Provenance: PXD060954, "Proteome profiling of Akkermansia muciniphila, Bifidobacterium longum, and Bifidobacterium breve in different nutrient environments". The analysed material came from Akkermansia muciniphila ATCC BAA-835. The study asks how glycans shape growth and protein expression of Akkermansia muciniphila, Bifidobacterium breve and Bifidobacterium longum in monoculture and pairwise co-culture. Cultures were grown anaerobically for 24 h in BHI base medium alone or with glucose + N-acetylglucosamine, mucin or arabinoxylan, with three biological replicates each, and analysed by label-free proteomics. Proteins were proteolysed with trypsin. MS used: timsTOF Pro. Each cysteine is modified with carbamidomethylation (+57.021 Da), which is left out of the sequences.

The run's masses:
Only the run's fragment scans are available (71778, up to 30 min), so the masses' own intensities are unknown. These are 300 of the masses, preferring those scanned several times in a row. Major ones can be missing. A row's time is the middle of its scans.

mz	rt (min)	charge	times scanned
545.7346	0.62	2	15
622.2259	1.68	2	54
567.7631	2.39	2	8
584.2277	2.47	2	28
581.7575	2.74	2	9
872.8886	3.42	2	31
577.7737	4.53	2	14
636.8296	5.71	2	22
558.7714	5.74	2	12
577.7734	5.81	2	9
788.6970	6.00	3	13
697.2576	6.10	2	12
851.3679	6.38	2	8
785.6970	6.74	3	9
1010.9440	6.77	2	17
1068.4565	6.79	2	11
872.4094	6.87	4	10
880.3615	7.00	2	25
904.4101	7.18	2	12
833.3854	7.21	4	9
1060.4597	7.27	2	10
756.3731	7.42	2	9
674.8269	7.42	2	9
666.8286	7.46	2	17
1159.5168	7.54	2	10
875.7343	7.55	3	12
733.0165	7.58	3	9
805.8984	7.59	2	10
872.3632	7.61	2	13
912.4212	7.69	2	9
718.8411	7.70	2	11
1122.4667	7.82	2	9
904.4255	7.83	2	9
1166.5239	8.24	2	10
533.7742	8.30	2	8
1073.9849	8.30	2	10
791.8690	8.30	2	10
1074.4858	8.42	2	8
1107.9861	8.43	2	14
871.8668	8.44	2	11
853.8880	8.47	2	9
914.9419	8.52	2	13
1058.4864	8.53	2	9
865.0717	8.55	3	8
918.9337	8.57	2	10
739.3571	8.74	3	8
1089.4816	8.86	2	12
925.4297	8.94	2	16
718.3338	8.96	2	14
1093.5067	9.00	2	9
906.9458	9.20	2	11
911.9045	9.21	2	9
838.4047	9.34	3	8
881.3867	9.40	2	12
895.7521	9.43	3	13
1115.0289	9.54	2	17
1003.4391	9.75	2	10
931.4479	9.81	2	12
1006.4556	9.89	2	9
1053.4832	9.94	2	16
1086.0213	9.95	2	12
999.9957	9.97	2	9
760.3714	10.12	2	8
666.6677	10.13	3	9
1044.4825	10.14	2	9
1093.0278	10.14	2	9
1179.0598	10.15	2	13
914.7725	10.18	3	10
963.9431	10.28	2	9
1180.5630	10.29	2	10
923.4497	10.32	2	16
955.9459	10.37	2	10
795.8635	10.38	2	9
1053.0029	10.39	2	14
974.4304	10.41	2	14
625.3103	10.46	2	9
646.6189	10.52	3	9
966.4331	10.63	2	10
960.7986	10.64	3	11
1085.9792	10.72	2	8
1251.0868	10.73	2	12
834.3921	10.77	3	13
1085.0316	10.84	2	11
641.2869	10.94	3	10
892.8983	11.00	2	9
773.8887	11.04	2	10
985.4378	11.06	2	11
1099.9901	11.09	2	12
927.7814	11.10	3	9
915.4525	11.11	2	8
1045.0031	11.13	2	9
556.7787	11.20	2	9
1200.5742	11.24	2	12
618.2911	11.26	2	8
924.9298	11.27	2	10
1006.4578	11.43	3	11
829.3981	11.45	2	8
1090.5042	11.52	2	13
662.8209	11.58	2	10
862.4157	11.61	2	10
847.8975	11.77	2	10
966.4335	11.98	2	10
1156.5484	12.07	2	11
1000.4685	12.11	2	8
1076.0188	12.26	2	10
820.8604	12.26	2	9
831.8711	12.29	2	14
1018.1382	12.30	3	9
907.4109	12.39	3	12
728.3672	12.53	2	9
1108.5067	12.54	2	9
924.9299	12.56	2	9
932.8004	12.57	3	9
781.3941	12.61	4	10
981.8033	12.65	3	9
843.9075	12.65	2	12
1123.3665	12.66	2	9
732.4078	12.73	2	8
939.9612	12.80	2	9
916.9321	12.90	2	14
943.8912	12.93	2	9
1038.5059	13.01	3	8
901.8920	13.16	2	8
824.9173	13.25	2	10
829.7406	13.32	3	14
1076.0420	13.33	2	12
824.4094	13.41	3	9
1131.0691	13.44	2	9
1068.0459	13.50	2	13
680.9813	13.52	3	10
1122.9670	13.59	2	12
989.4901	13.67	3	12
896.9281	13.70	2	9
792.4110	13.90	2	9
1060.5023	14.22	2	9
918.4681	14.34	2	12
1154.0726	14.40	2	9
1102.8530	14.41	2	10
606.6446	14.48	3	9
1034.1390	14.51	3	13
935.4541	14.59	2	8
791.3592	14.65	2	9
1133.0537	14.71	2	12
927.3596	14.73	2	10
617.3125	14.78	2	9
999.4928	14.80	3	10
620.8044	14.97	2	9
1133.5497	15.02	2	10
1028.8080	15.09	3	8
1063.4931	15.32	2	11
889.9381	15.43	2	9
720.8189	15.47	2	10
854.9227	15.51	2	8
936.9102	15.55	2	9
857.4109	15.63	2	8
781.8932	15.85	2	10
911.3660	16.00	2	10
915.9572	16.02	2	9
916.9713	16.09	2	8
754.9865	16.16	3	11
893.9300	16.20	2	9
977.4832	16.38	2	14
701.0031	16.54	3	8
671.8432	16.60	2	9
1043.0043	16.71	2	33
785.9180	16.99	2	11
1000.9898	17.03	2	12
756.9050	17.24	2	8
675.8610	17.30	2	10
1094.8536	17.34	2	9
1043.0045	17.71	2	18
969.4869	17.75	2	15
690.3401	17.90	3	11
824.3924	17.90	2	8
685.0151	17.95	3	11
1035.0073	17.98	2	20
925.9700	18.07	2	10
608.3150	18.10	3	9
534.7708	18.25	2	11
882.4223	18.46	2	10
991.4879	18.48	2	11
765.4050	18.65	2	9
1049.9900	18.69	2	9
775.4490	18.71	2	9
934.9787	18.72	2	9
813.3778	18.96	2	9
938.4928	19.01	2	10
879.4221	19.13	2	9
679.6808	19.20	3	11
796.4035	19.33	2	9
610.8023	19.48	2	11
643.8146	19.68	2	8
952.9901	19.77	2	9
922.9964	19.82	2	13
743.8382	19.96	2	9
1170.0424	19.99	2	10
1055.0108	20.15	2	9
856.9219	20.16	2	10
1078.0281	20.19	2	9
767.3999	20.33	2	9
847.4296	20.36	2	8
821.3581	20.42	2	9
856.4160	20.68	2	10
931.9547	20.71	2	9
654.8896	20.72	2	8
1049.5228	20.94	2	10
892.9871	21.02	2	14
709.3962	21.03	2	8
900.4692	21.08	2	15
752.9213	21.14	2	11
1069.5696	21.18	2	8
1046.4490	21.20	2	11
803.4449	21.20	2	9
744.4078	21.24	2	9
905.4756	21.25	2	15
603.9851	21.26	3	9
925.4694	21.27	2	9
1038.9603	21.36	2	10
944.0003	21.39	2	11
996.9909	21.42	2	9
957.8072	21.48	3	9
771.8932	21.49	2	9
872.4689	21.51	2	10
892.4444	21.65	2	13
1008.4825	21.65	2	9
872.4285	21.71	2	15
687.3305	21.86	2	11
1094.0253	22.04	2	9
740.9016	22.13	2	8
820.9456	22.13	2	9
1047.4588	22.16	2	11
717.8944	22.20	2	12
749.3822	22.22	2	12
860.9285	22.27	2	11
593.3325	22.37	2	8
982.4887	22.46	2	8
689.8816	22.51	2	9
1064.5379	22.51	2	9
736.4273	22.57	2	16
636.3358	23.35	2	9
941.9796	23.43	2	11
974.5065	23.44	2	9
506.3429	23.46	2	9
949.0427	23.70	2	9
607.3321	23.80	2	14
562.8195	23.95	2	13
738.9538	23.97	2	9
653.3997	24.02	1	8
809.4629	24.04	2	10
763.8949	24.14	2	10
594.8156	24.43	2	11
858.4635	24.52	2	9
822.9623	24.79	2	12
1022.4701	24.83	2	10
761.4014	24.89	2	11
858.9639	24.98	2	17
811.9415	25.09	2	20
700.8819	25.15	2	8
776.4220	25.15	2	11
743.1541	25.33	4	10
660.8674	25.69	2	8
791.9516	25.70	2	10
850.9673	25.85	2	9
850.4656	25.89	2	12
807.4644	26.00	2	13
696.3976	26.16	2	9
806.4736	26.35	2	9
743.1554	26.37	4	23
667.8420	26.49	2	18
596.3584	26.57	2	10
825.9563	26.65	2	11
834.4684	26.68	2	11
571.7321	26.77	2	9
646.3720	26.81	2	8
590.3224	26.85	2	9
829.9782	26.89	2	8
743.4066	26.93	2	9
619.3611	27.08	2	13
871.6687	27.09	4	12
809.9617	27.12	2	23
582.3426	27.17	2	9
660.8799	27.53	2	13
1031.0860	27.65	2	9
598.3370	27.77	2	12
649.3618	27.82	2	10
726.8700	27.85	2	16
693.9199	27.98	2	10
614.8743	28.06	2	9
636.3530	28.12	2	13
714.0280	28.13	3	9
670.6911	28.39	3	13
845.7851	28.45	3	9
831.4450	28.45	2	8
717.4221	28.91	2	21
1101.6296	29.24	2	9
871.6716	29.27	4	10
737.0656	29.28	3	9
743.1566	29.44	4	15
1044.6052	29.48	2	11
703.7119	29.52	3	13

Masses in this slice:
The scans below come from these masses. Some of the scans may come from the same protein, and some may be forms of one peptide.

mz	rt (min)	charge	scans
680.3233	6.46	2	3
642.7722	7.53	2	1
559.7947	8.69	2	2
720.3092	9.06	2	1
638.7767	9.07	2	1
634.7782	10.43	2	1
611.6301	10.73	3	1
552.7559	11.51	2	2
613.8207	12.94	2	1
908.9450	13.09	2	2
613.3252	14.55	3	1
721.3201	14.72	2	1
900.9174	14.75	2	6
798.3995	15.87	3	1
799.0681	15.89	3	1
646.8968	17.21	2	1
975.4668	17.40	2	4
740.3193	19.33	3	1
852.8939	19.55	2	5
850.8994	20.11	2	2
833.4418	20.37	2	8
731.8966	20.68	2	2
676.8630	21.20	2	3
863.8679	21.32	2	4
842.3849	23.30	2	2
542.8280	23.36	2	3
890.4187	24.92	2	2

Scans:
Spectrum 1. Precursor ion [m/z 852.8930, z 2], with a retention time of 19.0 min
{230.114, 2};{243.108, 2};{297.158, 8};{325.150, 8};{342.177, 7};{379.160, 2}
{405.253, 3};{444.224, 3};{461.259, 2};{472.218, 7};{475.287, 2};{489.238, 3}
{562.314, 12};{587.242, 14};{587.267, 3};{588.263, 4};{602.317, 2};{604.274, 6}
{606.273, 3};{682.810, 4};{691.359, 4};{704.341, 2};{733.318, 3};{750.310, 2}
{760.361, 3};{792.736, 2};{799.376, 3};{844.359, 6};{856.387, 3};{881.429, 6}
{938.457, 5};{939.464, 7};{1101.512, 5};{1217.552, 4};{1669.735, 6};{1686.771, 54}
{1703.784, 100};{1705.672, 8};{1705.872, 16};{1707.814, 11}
Call: QNVFDYGW(+3.99)ESASLGK, 90%
Identified fragments: y5+ 475.287, y6+ 562.314, y7+ 691.359, y8+ 881.429, y9+ 938.457, y10+ 1101.512, b2+ 243.108, b3+ 342.177, b4+ 489.238, b5+ 604.274, b3-NH3+ 325.150, b4-NH3+ 472.218, b5-NH3+ 587.242, b6-NH3+ 750.310

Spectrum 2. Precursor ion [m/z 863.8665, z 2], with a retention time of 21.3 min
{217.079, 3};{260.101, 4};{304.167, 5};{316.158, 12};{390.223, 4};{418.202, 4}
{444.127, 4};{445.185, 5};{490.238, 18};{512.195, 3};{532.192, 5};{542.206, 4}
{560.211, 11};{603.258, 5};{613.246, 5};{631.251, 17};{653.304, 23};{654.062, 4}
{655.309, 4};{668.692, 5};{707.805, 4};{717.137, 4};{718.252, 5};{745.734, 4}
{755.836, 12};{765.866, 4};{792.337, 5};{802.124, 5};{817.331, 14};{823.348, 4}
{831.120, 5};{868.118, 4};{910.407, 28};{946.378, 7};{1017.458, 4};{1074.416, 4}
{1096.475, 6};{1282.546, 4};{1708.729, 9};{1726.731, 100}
Call: TDVEDAWEQYWER, 99%
Identified fragments: y2+ 304.167, y3+ 490.238, y4+ 653.304, y6+ 910.407, y7+ 1096.475, y9+ 1282.546, y11++ 755.836, b2+ 217.079, b4+ 445.185, b5+ 560.211, b6+ 631.251, b7+ 817.331, b8+ 946.378, b9+ 1074.416, b5-H2O+ 542.206, b6-H2O+ 613.246, a6+ 603.258, precursor+ 1726.731

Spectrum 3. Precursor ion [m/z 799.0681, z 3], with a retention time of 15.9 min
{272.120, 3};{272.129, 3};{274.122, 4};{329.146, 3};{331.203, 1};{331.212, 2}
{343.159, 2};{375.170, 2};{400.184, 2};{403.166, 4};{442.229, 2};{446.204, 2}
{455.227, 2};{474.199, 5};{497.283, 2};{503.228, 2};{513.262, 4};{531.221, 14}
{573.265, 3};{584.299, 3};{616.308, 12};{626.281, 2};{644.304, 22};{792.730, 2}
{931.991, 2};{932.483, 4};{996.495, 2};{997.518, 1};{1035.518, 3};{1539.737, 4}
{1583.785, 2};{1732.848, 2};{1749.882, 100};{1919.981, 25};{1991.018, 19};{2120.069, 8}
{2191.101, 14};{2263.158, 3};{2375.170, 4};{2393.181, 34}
Call: MAAEAGIPLTISSDAHRPEDVGR with an M+2 precursor, 90%
Identified fragments: y3+ 331.212, y14+ 1539.737, y16+ 1749.882, y17++ 931.991, y18+ 1919.981, y19+ 1991.018, y20+ 2120.069, y21+ 2191.101, b3+ 274.122, b4+ 403.166, b5+ 474.199, b6+ 531.221, b7+ 644.304, y16-NH3+ 1732.848, a4+ 375.170, a5+ 446.204, a6+ 503.228, a7+ 616.308, precursor-NH3+++ 792.730, precursor+ 2393.181, internal AEAG 329.146, internal AAEA 343.159

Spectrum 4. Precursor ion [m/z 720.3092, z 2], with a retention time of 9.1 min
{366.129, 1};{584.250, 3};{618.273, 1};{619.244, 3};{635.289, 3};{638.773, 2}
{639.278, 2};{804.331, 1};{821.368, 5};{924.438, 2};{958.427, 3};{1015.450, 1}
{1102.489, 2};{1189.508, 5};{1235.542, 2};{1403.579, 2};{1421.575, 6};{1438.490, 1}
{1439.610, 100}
Call: YSSSGHWNNTMR, 99%
Identified fragments: y5+ 635.289, y6+ 821.368, y7+ 958.427, y8+ 1015.450, y9+ 1102.489, y10+ 1189.508, y11++ 638.773, b6+ 619.244, precursor+ 1439.610, y11++ isotope 639.278

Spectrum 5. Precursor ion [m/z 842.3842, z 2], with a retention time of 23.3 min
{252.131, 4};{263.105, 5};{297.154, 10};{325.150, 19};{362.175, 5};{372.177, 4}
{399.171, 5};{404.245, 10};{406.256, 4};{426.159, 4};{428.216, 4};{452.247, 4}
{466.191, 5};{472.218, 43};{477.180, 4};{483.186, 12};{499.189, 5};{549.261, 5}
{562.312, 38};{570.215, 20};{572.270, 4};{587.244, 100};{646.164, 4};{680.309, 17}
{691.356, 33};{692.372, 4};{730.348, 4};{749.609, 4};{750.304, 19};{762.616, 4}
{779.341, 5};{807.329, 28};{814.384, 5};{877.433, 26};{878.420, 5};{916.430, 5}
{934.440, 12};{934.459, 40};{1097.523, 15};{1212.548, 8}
Call: (-17.03)-QNVFDYGWESASLGK, 99%
Identified fragments: y4+ 404.245, y6+ 562.312, y7+ 691.356, y8+ 877.433, y9+ 934.459, y10+ 1097.523, y10++ 549.261, y11+ 1212.548, y12++ 680.309, b3+ 325.150, b4+ 472.218, b5+ 587.244, b6+ 750.304, b7+ 807.329, y9-H2O+ 916.430, b5-NH3+ 570.215, a3+ 297.154, internal FDYG 483.186

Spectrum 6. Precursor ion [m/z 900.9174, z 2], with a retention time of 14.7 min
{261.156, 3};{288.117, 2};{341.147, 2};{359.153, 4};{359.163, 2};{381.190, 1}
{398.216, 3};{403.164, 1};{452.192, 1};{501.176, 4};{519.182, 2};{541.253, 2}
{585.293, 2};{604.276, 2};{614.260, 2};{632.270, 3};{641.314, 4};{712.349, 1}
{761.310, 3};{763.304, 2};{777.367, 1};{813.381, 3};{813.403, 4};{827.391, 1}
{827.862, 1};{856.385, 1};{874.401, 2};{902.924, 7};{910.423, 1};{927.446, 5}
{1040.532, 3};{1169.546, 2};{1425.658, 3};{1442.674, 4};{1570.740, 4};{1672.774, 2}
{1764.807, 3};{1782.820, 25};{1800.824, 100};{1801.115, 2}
Call: ETGACLELNTAGWHNK, 99%
Identified fragments: y2+ 261.156, y3+ 398.216, y5+ 641.314, y6+ 712.349, y7+ 813.403, y8+ 927.446, y9+ 1040.532, y10++ 585.293, y12+ 1442.674, y14+ 1570.740, b3+ 288.117, b4+ 359.153, b5+ 519.182, b6+ 632.270, b7+ 761.310, b8+ 874.401, b15++ 827.862, y3-NH3+ 381.190, y8-NH3+ 910.423, y12-NH3+ 1425.658, y14-NH3++ 777.367, y15-H2O++ 827.391, b4-H2O+ 341.147, b5-H2O+ 501.176, b6-H2O+ 614.260, b8-H2O+ 856.385, a6+ 604.276, precursor+ 1800.824, internal CLE 403.164

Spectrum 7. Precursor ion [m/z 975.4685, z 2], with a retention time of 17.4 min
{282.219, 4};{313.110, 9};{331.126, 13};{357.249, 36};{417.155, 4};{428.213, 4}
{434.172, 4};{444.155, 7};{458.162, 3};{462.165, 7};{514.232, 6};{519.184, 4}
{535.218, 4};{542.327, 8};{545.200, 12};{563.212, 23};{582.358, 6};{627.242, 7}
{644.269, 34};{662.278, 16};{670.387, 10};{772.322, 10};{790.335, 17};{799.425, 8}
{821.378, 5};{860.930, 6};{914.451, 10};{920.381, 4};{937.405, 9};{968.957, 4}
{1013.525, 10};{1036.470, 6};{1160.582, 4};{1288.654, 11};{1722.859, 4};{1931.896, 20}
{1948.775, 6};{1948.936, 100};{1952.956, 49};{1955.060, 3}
Call: NNTMTVQFVDEQGQPIK with an M+1 precursor, 90%
Identified fragments: y3+ 357.249, y5+ 542.327, y6+ 670.387, y7+ 799.425, y8+ 914.451, y9+ 1013.525, y10+ 1160.582, y11+ 1288.654, y15++ 860.930, b3-NH3+ 313.110, b4-NH3+ 444.155, b5-NH3+ 545.200, b6-NH3+ 644.269, b7-NH3+ 772.322, precursor+ 1948.936

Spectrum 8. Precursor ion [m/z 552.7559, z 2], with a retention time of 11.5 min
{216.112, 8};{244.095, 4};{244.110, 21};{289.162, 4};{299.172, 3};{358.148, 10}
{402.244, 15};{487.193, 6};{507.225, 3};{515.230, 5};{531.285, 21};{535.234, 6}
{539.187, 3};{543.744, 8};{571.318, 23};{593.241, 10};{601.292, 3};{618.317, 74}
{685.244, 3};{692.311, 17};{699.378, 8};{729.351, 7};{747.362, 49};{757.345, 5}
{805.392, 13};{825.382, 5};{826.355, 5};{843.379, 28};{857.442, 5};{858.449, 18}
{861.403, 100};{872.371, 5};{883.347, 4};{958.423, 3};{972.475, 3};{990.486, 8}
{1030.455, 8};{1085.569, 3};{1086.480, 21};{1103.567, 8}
Call: GWNESELNR, 99%
Identified fragments: y2+ 289.162, y3+ 402.244, y4+ 531.285, y5+ 618.317, y6+ 747.362, y7+ 861.403, b2+ 244.110, b3+ 358.148, b4+ 487.193, y5-NH3+ 601.292, y6-H2O+ 729.351, y7-H2O+ 843.379, y8-NH3+ 1030.455, a2+ 216.112, precursor-H2O++ 543.744

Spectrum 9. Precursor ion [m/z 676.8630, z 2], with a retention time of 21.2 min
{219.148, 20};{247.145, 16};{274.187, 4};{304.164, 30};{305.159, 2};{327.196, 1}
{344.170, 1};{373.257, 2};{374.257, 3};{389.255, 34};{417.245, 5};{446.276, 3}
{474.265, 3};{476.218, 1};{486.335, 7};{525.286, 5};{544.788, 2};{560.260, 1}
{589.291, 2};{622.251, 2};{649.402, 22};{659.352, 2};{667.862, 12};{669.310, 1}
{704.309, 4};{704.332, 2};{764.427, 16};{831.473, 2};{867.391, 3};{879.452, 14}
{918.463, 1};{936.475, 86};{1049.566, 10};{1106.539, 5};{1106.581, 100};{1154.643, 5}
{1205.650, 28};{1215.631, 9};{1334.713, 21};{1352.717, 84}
Call: FVGLGDDYLVVR, 99%
Identified fragments: y2+ 274.187, y3+ 373.257, y4+ 486.335, y5+ 649.402, y6+ 764.427, y7+ 879.452, y8+ 936.475, y9+ 1049.566, y9++ 525.286, y10+ 1106.581, y11+ 1205.650, b2+ 247.145, b3+ 304.164, b4+ 417.245, b5+ 474.265, b6+ 589.291, b7+ 704.332, b8+ 867.391, y8-H2O+ 918.463, y10-H2O++ 544.788, a2+ 219.148, a4+ 389.255, a5+ 446.276, precursor-H2O++ 667.862, precursor+ 1352.717

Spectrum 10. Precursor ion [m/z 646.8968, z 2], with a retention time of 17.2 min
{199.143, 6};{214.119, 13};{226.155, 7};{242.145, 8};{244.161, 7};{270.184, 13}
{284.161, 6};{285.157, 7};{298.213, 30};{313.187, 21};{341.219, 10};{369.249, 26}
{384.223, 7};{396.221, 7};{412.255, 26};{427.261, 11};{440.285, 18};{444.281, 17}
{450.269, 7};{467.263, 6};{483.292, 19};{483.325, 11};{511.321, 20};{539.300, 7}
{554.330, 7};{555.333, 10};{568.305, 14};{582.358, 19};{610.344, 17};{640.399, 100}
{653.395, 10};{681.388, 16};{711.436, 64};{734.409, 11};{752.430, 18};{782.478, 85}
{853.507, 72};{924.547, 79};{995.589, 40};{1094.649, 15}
Call: VVVAAAAAPVSLPK, 99%
Identified fragments: y2+ 244.161, y4+ 444.281, y6+ 640.399, y7+ 711.436, y8+ 782.478, y9+ 853.507, y9++ 427.261, y10+ 924.547, y11+ 995.589, y12+ 1094.649, b2+ 199.143, b3+ 298.213, b4+ 369.249, b5+ 440.285, b6+ 511.321, b7+ 582.358, b8+ 653.395, y2-H2O+ 226.155, a6+ 483.325, internal AAA 214.119, internal PVS 284.161, internal AAAA 285.157, internal VAAA 313.187, internal VVAA 341.219

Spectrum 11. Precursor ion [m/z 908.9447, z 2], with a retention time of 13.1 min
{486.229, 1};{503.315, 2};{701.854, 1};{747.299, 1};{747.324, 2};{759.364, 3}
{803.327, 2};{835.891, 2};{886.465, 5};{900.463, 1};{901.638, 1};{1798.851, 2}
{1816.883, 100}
Call: WLDAMEGKPGNDDLKK, 90%
Identified fragments: y4+ 503.315, y8+ 886.465, y13++ 701.854, y14++ 759.364, b4+ 486.229, b7+ 803.327, b15++ 835.891, precursor+ 1816.883

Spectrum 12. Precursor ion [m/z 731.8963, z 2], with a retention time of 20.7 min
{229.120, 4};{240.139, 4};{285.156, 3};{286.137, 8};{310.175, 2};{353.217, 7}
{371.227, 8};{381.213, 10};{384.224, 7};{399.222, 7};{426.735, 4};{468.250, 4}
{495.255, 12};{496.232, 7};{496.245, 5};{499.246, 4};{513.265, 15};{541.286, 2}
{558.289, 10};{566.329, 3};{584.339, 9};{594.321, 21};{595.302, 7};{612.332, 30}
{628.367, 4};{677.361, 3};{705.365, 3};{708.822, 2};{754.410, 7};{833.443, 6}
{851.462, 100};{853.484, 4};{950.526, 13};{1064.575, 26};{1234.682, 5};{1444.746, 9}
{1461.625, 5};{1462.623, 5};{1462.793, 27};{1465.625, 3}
Call: DIGINVPPVTFYK, 65%; EVGINVPPVTFYK, 20%
Identified fragments (top candidate): y2+ 310.175, y4+ 558.289, y6+ 754.410, y7+ 851.462, y8+ 950.526, y9+ 1064.575, y11+ 1234.682, b2+ 229.120, b3+ 286.137, b4+ 399.222, b5+ 513.265, b6+ 612.332, y7-H2O+ 833.443, b4-H2O+ 381.213, b5-H2O+ 495.255, b5-NH3+ 496.245, b6-H2O+ 594.321, b6-NH3+ 595.302, a4+ 371.227, a6+ 584.339, precursor+ 1462.793, internal GIN 285.156, internal GINV 384.224

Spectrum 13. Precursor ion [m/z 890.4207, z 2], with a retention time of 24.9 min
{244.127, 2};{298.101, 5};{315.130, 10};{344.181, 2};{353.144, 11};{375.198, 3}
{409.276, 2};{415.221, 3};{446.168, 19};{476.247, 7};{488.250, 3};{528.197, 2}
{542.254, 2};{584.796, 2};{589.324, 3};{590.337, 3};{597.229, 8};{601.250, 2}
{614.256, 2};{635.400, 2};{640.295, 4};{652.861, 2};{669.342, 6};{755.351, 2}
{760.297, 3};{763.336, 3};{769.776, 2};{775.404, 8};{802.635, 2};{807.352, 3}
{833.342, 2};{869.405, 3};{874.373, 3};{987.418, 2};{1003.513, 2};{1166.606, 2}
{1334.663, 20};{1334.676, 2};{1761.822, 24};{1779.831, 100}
Call: QADMPAYLDWLTEAR, 99%
Identified fragments: y3+ 375.198, y4+ 476.247, y5+ 589.324, y6+ 775.404, y8+ 1003.513, y9+ 1166.606, y11+ 1334.676, b3+ 315.130, b4+ 446.168, b6+ 614.256, b3-NH3+ 298.101, b6-NH3+ 597.229, b7-NH3+ 760.297, b9-H2O+ 987.418, precursor+ 1779.831, internal LTE 344.181

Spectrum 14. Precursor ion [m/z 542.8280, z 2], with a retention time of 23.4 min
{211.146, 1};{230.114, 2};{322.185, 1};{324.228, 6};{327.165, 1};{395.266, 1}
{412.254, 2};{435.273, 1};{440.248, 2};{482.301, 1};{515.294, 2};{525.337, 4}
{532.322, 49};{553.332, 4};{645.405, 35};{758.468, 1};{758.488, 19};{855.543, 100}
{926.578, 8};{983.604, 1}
Call: TGAPILPLFR, 99%
Identified fragments: y2+ 322.185, y3+ 435.273, y4+ 532.322, y5+ 645.405, y6+ 758.488, y7+ 855.543, y8+ 926.578, y9+ 983.604, b3+ 230.114, b4+ 327.165, b5+ 440.248, b6+ 553.332, y4-NH3+ 515.294, a5+ 412.254, a6+ 525.337, internal PIL 324.228, internal APIL 395.266

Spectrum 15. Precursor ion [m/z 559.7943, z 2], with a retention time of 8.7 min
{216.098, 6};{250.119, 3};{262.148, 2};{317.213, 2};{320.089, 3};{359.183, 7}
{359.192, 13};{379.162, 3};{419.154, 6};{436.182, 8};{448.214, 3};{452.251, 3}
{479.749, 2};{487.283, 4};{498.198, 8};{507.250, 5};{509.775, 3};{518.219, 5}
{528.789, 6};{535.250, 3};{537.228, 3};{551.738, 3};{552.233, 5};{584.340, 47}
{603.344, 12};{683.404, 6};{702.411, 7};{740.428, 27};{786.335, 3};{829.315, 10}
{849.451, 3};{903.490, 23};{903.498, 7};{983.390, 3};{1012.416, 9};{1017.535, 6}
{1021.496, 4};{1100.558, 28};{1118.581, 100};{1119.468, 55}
Call: TNYGVPKPDK, 99%
Identified fragments: y3+ 359.192, y4+ 487.283, y5+ 584.340, y6+ 683.404, y7+ 740.428, y8+ 903.490, y8++ 452.251, y9+ 1017.535, b2+ 216.098, b3+ 379.162, b4+ 436.182, b5+ 535.250, b4-NH3+ 419.154, b5-NH3+ 518.219, precursor+ 1118.581
Probable second peptide in the scan: VGDM(+15.99)VTGQVAK (2+, m/z 560.79): y6+ 603.344, y7+ 702.411, y8+ 849.451, y10+ 1021.496

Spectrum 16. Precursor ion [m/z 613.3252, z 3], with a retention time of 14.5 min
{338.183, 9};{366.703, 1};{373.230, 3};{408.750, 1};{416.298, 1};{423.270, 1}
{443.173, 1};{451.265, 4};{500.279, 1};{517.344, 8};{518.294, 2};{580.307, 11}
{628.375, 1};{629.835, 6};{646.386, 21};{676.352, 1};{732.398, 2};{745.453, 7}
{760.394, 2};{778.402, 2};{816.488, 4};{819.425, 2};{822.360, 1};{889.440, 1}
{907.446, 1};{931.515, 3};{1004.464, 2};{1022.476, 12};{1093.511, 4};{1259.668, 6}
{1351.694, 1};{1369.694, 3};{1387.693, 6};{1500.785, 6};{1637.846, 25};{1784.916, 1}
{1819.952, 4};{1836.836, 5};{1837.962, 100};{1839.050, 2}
Call: SLHIEPTEDAVETLRK, 99%
Identified fragments: y3+ 416.298, y4+ 517.344, y5+ 646.386, y6+ 745.453, y6++ 373.230, y7+ 816.488, y7++ 408.750, y8+ 931.515, y11++ 629.835, y12+ 1387.693, y13+ 1500.785, y14+ 1637.846, y14++ 819.425, b3+ 338.183, b4+ 451.265, b5+ 580.307, b7+ 778.402, b8+ 907.446, b9+ 1022.476, b10+ 1093.511, y5-H2O+ 628.375, y12-H2O+ 1369.694, b7-H2O+ 760.394, b8-H2O+ 889.440, b9-H2O+ 1004.464, a4+ 423.270, precursor+ 1837.962, internal PTED 443.173, internal ETLR 500.279

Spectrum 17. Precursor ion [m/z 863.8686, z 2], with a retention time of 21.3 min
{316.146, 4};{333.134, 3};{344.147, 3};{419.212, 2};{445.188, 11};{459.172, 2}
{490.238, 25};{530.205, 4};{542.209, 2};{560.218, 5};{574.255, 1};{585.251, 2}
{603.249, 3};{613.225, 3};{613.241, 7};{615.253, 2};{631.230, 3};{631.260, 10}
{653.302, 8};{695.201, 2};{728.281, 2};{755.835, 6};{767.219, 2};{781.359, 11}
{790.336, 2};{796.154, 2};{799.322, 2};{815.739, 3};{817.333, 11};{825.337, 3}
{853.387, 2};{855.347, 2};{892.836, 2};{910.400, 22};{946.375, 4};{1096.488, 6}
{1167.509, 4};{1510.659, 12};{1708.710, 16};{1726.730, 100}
Same precursor as scan 2 and at about the same time. Recurring here: that scan's b6+, b7+, b8+, y3+, y4+, y6+, y7+ and y11++.
Call: TDVEDAWEQYWER, 99%
Identified fragments: y3+ 490.238, y4+ 653.302, y5+ 781.359, y6+ 910.400, y7+ 1096.488, y8+ 1167.509, y11+ 1510.659, y11++ 755.835, b3+ 316.146, b4+ 445.188, b5+ 560.218, b6+ 631.260, b7+ 817.333, b8+ 946.375, b5-H2O+ 542.209, b6-H2O+ 613.241, b7-H2O+ 799.322, precursor-NH3++ 855.347, precursor+ 1726.730, internal DVE 344.147, internal DVED 459.172

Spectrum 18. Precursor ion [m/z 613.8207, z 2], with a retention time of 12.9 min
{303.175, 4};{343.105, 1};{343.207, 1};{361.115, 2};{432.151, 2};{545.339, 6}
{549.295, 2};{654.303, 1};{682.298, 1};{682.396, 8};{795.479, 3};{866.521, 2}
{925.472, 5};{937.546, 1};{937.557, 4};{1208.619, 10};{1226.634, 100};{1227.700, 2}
Call: ECAALHGLTVR, 99%
Identified fragments: y5+ 545.339, y6+ 682.396, y7+ 795.479, y8+ 866.521, y9+ 937.557, y10++ 549.295, b3+ 361.115, b4+ 432.151, b6+ 682.298, b3-H2O+ 343.105, a6+ 654.303

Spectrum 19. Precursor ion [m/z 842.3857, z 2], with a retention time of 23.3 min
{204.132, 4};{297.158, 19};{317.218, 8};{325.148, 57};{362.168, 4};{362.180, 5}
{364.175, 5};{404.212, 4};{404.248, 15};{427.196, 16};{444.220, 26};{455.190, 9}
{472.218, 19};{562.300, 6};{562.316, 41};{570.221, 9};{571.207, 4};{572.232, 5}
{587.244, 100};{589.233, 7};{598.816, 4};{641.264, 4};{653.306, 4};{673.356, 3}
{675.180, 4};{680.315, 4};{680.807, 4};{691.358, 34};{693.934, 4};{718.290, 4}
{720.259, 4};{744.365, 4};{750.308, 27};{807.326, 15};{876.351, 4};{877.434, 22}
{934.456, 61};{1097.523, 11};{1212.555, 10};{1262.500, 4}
Same precursor as scan 5 and at about the same time. The peaks in common include scan 5's y4+, y6+, y7+, y8+, y9+, y10+, y11+ and y12++.
Call: (-17.03)-QNVFDYGWESASLGK, 99%
Identified fragments: y2+ 204.132, y3+ 317.218, y4+ 404.248, y6+ 562.316, y7+ 691.358, y8+ 877.434, y9+ 934.456, y10+ 1097.523, y11+ 1212.555, y12++ 680.315, b3+ 325.148, b4+ 472.218, b5+ 587.244, b6+ 750.308, b7+ 807.326, y7-H2O+ 673.356, b4-NH3+ 455.190, b5-NH3+ 570.221, b11-H2O+ 1262.500, a3+ 297.158, a4+ 444.220, internal VFD 362.168

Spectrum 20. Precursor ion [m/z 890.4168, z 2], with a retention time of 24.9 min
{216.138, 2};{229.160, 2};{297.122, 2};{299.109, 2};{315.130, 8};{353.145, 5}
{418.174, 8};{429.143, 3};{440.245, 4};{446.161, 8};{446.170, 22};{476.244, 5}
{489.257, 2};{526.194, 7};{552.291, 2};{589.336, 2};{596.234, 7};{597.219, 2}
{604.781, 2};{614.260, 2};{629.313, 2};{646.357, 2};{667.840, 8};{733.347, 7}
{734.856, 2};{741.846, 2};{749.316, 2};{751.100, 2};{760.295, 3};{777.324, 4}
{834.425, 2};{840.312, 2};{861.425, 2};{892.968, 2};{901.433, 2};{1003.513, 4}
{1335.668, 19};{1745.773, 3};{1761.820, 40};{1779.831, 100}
Same precursor as scan 13 and at about the same time. Recurring here: that scan's b3+, b4+, b6+, y4+, y5+ and y8+.
Call: QADMPAYLDWLTEAR, 90%
Identified fragments: y4+ 476.244, y5+ 589.336, y8+ 1003.513, y11++ 667.840, b3+ 315.130, b4+ 446.170, b6+ 614.260, b7+ 777.324, b3-H2O+ 297.122, b4-NH3+ 429.143, b5-NH3+ 526.194, b7-NH3+ 760.295, a4+ 418.174, precursor+ 1779.831

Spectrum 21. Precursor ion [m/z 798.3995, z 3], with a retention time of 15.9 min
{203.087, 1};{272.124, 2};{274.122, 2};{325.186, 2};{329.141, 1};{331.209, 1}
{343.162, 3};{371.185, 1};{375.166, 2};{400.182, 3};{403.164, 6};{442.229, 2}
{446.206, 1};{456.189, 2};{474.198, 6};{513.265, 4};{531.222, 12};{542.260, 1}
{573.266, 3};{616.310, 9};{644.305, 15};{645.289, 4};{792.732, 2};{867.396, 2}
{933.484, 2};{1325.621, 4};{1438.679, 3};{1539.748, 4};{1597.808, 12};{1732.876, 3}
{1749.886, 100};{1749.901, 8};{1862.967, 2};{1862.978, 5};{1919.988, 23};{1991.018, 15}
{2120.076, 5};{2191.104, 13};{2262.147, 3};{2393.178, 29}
Call: MAAEAGIPLTISSDAHRPEDVGR, 99%
Identified fragments: y3+ 331.209, y12+ 1325.621, y14+ 1539.748, y16+ 1749.886, y17+ 1862.967, y18+ 1919.988, y19+ 1991.018, y20+ 2120.076, y21+ 2191.104, y22+ 2262.147, b2+ 203.087, b3+ 274.122, b4+ 403.164, b5+ 474.198, b6+ 531.222, b7+ 644.305, y16-NH3+ 1732.876, b5-H2O+ 456.189, a4+ 375.166, a5+ 446.206, a7+ 616.310, precursor-NH3+++ 792.732, precursor+ 2393.178, internal AAE 272.124, internal AAEA 343.162

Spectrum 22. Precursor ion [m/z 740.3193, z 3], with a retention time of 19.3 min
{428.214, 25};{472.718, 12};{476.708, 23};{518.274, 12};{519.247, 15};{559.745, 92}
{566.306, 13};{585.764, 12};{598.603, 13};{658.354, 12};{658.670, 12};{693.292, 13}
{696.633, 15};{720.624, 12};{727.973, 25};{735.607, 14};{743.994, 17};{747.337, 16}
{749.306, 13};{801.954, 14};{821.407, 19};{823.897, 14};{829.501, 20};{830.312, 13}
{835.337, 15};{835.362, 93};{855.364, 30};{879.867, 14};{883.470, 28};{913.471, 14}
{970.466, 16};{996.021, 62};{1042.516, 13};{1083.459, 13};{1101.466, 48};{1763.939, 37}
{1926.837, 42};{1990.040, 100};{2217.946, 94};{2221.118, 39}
Call: EYGISDHAPMPGEPFDDWR, 60%; anything else, 40%
Identified fragments: y6+ 835.362, y9++ 559.745, y17+ 1926.837, b10+ 1101.466, b8-H2O+ 855.364, b9-H2O++ 476.708, b10-H2O+ 1083.459

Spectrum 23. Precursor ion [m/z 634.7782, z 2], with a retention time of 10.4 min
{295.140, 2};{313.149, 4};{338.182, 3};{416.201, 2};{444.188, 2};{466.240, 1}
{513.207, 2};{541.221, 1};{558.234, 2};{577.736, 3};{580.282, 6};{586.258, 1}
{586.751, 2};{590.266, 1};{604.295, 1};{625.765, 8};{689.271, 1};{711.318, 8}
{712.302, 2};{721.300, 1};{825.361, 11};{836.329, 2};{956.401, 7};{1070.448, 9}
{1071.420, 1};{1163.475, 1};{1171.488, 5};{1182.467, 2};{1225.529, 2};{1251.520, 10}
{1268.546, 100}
Call: PTNMNMNQYR, 99%
Identified fragments: y2+ 338.182, y3+ 466.240, y4+ 580.282, y5+ 711.318, y6+ 825.361, y7+ 956.401, y8+ 1070.448, y9+ 1171.488, y9++ 586.258, b3+ 313.149, b4+ 444.188, b5+ 558.234, b6+ 689.271, y9-NH3++ 577.736, b3-H2O+ 295.140, precursor-H2O++ 625.765, precursor+ 1268.546

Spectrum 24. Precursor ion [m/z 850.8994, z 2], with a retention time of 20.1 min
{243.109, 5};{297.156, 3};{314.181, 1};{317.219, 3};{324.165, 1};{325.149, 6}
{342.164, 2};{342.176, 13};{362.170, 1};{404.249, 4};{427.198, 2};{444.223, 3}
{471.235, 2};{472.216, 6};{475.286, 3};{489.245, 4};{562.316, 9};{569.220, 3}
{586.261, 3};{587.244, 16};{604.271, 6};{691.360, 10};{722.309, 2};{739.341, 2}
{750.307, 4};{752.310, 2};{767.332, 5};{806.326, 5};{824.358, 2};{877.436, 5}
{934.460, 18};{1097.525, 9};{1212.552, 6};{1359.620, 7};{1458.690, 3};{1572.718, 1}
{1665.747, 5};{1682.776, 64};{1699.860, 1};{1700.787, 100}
Compared with scan 1, the neutral mass is about 3.99 Da lighter. Shared peaks include scan 1's b2+, b3+, b4+, b5+, y5+, y6+ and y7+. Moved by the same mass: that scan's y8+ to 877.436, y9+ to 934.460, y10+ to 1097.525.
Call: QNVFDYGWESASLGK, 99%
Identified fragments: y3+ 317.219, y4+ 404.249, y5+ 475.286, y6+ 562.316, y7+ 691.360, y8+ 877.436, y9+ 934.460, y10+ 1097.525, y11+ 1212.552, y12+ 1359.620, y13+ 1458.690, y14+ 1572.718, b2+ 243.109, b3+ 342.176, b4+ 489.245, b5+ 604.271, b6+ 767.332, b7+ 824.358, b3-H2O+ 324.165, b3-NH3+ 325.149, b4-H2O+ 471.235, b4-NH3+ 472.216, b5-H2O+ 586.261, b5-NH3+ 587.244, b6-NH3+ 750.307, a3+ 314.181, a6+ 739.341, precursor+ 1700.787, internal VFD 362.170

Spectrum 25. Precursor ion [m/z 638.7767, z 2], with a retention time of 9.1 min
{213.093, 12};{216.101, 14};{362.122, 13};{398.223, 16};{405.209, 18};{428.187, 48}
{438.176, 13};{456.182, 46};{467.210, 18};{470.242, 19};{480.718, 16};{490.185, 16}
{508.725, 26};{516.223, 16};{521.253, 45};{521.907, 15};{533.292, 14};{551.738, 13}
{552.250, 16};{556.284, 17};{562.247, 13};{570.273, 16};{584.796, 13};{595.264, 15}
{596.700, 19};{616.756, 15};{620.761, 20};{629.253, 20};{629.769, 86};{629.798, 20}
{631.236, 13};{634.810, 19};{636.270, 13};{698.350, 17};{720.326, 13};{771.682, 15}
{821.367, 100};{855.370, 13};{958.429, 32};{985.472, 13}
Compared with scan 4, the neutral mass is about 163.07 Da lighter. The peaks in common include that scan's y6+ and y7+. Moved by the same mass: scan 4's b6+ to 456.182 (b5+ here).
Call: SSSGHWNNTMR, 99%
Identified fragments: y4+ 521.253, y6+ 821.367, y7+ 958.429, y9++ 551.738, y10++ 595.264, b5+ 456.182, b5-H2O+ 438.176, a5+ 428.187, precursor-H2O++ 629.769

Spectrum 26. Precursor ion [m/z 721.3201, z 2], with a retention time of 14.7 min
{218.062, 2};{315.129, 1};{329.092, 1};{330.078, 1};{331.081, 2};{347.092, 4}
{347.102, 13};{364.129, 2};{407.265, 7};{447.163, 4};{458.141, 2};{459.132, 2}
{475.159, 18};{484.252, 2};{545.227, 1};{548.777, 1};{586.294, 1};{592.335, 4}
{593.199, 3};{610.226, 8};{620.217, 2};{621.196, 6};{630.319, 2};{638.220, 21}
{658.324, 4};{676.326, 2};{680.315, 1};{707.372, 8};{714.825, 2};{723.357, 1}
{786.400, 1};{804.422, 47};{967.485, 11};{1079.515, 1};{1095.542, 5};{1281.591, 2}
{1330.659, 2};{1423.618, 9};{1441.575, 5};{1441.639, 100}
Call: CGEQYPDGQFLK, 99%
Identified fragments: y3+ 407.265, y5+ 592.335, y6+ 707.372, y7+ 804.422, y8+ 967.485, y8++ 484.252, y9+ 1095.542, y11+ 1281.591, b2+ 218.062, b3+ 347.102, b4+ 475.159, b5+ 638.220, y7-H2O+ 786.400, b3-H2O+ 329.092, b4-NH3+ 458.141, b5-H2O+ 620.217, b5-NH3+ 621.196, a4+ 447.163, a5+ 610.226, precursor+ 1441.639, internal GEQ 315.129

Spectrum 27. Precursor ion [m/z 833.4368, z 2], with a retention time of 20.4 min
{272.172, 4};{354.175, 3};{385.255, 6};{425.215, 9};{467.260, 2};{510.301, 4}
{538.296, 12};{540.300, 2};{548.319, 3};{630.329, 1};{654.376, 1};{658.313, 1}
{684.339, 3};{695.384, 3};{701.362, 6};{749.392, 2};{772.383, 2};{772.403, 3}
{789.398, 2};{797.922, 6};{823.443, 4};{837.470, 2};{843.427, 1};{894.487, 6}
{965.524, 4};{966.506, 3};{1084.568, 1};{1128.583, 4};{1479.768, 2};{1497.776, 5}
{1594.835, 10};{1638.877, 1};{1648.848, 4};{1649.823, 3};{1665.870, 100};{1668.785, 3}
Call: APQQLYAAQFYIPR, 99%
Identified fragments: y2+ 272.172, y3+ 385.255, y4+ 548.319, y5+ 695.384, y6+ 823.443, y7+ 894.487, y8+ 965.524, y9+ 1128.583, y12+ 1497.776, y12++ 749.392, y13+ 1594.835, y13++ 797.922, b4+ 425.215, b5+ 538.296, b6+ 701.362, b7+ 772.403, b8+ 843.427, y13-NH3++ 789.398, b6-NH3+ 684.339, a5+ 510.301, precursor+ 1665.870, internal PQQ 354.175, internal PQQL 467.260, internal PQQLY 630.329

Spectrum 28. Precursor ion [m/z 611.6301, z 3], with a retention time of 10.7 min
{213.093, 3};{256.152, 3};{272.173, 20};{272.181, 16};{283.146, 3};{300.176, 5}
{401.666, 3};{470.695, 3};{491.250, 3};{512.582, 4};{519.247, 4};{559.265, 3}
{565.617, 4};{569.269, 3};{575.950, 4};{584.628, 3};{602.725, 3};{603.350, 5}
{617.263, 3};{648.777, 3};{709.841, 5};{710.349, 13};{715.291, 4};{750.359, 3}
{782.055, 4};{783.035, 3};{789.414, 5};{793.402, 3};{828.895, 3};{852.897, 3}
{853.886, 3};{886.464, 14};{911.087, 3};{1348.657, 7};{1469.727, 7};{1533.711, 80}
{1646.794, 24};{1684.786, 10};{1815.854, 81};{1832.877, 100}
Call: WLDAM(+15.99)EGKPGNDDLKK, 90%
Identified fragments: y7+ 789.414, y8+ 886.464, y13++ 709.841, y14+ 1533.711, y15+ 1646.794, b2+ 300.176, y14-CH4SO+ 1469.727, b5-CH4SO+ 569.269, a2+ 272.173, precursor+ 1832.877

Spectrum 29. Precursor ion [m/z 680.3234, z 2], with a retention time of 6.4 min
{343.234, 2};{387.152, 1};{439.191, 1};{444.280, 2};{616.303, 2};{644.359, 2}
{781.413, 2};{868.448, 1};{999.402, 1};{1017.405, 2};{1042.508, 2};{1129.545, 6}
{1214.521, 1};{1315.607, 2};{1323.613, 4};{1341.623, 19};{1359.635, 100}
Call: ETSSSSHAETPVK, 90%
Identified fragments: y3+ 343.234, y4+ 444.280, y6+ 644.359, y7+ 781.413, y8+ 868.448, y10+ 1042.508, y11+ 1129.545, b10+ 1017.405, b4-H2O+ 387.152, b10-H2O+ 999.402, precursor+ 1359.635

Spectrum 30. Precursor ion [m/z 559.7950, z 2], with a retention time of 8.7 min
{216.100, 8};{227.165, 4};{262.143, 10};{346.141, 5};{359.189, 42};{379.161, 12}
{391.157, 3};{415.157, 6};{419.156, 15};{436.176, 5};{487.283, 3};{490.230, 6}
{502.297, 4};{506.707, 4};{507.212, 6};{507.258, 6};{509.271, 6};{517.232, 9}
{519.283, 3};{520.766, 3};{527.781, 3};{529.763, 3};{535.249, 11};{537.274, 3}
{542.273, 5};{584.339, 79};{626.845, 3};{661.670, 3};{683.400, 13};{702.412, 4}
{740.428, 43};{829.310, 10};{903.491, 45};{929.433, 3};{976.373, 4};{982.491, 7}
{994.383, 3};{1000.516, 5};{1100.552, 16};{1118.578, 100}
The same precursor as scan 15 and at about the same time. Recurring here: scan 15's b4+, b5+, y3+, y4+, y5+, y6+, y7+ and y8+.
Call: TNYGVPKPDK, 99%
Identified fragments: y2+ 262.143, y3+ 359.189, y4+ 487.283, y5+ 584.339, y6+ 683.400, y7+ 740.428, y8+ 903.491, y9++ 509.271, b2+ 216.100, b3+ 379.161, b4+ 436.176, b5+ 535.249, y9-NH3+ 1000.516, b4-NH3+ 419.156, b5-H2O+ 517.232, a5+ 507.258, precursor+ 1118.578

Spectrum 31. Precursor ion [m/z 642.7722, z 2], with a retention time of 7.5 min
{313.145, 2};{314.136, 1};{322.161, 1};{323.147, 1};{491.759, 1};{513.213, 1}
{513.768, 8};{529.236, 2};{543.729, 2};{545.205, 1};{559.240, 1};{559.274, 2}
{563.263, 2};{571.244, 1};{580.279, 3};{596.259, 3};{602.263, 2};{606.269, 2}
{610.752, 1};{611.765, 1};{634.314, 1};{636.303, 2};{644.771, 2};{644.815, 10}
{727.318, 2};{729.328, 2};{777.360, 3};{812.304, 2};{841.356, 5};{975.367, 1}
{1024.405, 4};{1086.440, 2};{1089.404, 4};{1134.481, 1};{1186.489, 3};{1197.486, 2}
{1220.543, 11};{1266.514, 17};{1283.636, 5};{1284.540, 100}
Relative to scan 23, this peptide measures about 15.99 Da heavier. The peaks in common include scan 23's b3+ and y4+. Moved by the same mass: scan 23's y5+ to 727.318, y6+ to 841.356, y8+ to 1086.440.
Call: PTNMNM(+15.99)NQYR, 80%; anything else, 20%
Identified fragments: y4+ 580.279, y5+ 727.318, y6+ 841.356, y8+ 1086.440, y8++ 543.729, b3+ 313.145, y4-NH3+ 563.263, y6-CH4SO+ 777.360, precursor+ 1284.540

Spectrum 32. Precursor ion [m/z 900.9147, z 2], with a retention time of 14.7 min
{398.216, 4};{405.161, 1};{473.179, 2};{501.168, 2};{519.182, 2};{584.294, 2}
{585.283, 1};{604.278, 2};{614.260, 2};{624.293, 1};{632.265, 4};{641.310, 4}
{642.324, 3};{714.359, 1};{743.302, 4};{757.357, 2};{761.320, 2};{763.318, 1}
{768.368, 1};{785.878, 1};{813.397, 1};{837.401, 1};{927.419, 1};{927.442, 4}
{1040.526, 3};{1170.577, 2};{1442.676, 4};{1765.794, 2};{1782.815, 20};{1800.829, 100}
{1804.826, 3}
The same precursor as scan 6 and at about the same time. The peaks in common include scan 6's b7+, y3+, y5+, y7+, y8+, y9+, y10++ and y12+.
Call: ETGACLELNTAGWHNK, 99%
Identified fragments: y3+ 398.216, y4+ 584.294, y5+ 641.310, y7+ 813.397, y8+ 927.442, y9+ 1040.526, y10++ 585.283, y12+ 1442.676, y13++ 757.357, y14++ 785.878, b5+ 519.182, b6+ 632.265, b7+ 761.320, y5-NH3+ 624.293, b5-H2O+ 501.168, b6-H2O+ 614.260, b7-H2O+ 743.302, a6+ 604.278, precursor+ 1800.829

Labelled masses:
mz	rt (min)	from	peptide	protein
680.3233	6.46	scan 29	ETSSSSHAETPVK	PA14 domain-containing protein (B2URI6)
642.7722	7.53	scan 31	PTNMNM(+15.99)NQYR (uncertain)	PA14 domain-containing protein (B2URI6), if the peptide is right
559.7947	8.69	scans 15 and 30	TNYGVPKPDK	PA14 domain-containing protein (B2URI6)
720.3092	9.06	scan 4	YSSSGHWNNTMR	PA14 domain-containing protein (B2URI6)
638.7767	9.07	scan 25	SSSGHWNNTMR	PA14 domain-containing protein (B2URI6)
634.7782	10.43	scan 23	PTNMNMNQYR	PA14 domain-containing protein (B2URI6)
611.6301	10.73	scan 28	WLDAM(+15.99)EGKPGNDDLKK	PA14 domain-containing protein (B2URI6)
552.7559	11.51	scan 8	GWNESELNR	PA14 domain-containing protein (B2URI6)
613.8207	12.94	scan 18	ECAALHGLTVR	Histidinol-phosphatase (B2UKX6)
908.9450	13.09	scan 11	WLDAMEGKPGNDDLKK	PA14 domain-containing protein (B2URI6)
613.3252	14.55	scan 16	SLHIEPTEDAVETLRK	PA14 domain-containing protein (B2URI6)
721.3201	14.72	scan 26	CGEQYPDGQFLK	Histidinol-phosphatase (B2UKX6)
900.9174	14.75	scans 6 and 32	ETGACLELNTAGWHNK	Histidinol-phosphatase (B2UKX6)
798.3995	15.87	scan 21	MAAEAGIPLTISSDAHRPEDVGR	Histidinol-phosphatase (B2UKX6)
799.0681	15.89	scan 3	MAAEAGIPLTISSDAHRPEDVGR with an M+2 precursor	Histidinol-phosphatase (B2UKX6)
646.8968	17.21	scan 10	VVVAAAAAPVSLPK	PA14 domain-containing protein (B2URI6)
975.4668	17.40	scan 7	NNTMTVQFVDEQGQPIK with an M+1 precursor	Uncharacterized protein (B2ULK3)
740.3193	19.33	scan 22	EYGISDHAPMPGEPFDDWR (uncertain)	Histidinol-phosphatase (B2UKX6), if the peptide is right
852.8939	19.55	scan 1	QNVFDYGW(+3.99)ESASLGK	PA14 domain-containing protein (B2URI6)
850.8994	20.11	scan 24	QNVFDYGWESASLGK	PA14 domain-containing protein (B2URI6)
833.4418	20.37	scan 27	APQQLYAAQFYIPR	PA14 domain-containing protein (B2URI6)
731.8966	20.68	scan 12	DIGINVPPVTFYK (uncertain)	-
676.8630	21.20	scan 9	FVGLGDDYLVVR	PA14 domain-containing protein (B2URI6)
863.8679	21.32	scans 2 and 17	TDVEDAWEQYWER	Histidinol-phosphatase (B2UKX6)
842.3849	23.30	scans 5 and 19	(-17.03)-QNVFDYGWESASLGK	PA14 domain-containing protein (B2URI6)
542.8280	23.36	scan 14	TGAPILPLFR	PA14 domain-containing protein (B2URI6)
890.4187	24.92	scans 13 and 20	QADMPAYLDWLTEAR	Histidinol-phosphatase (B2UKX6)

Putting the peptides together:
- Scans 1, 4, 5, 8, 9, 10, 11, 14, 15, 16, 19, 23, 24, 25, 27, 28, 29 and 30: 13 peptides of PA14 domain-containing protein (Amuc_1246, B2URI6). These scans cover residues 2-17, 79-105, 165-174, 184-192, 196-209, 248-259, 263-277, 285-300, 317-328 and 378-397 of its 415 residues. Scan 31 may belong here too.
- Scans 2, 3, 6, 13, 17, 18, 20, 21, 26 and 32: 6 peptides of Histidinol-phosphatase (Amuc_1427, B2UKX6). These scans cover residues 54-79, 131-143 and 186-236 of its 269 residues. Scan 22 may belong here too.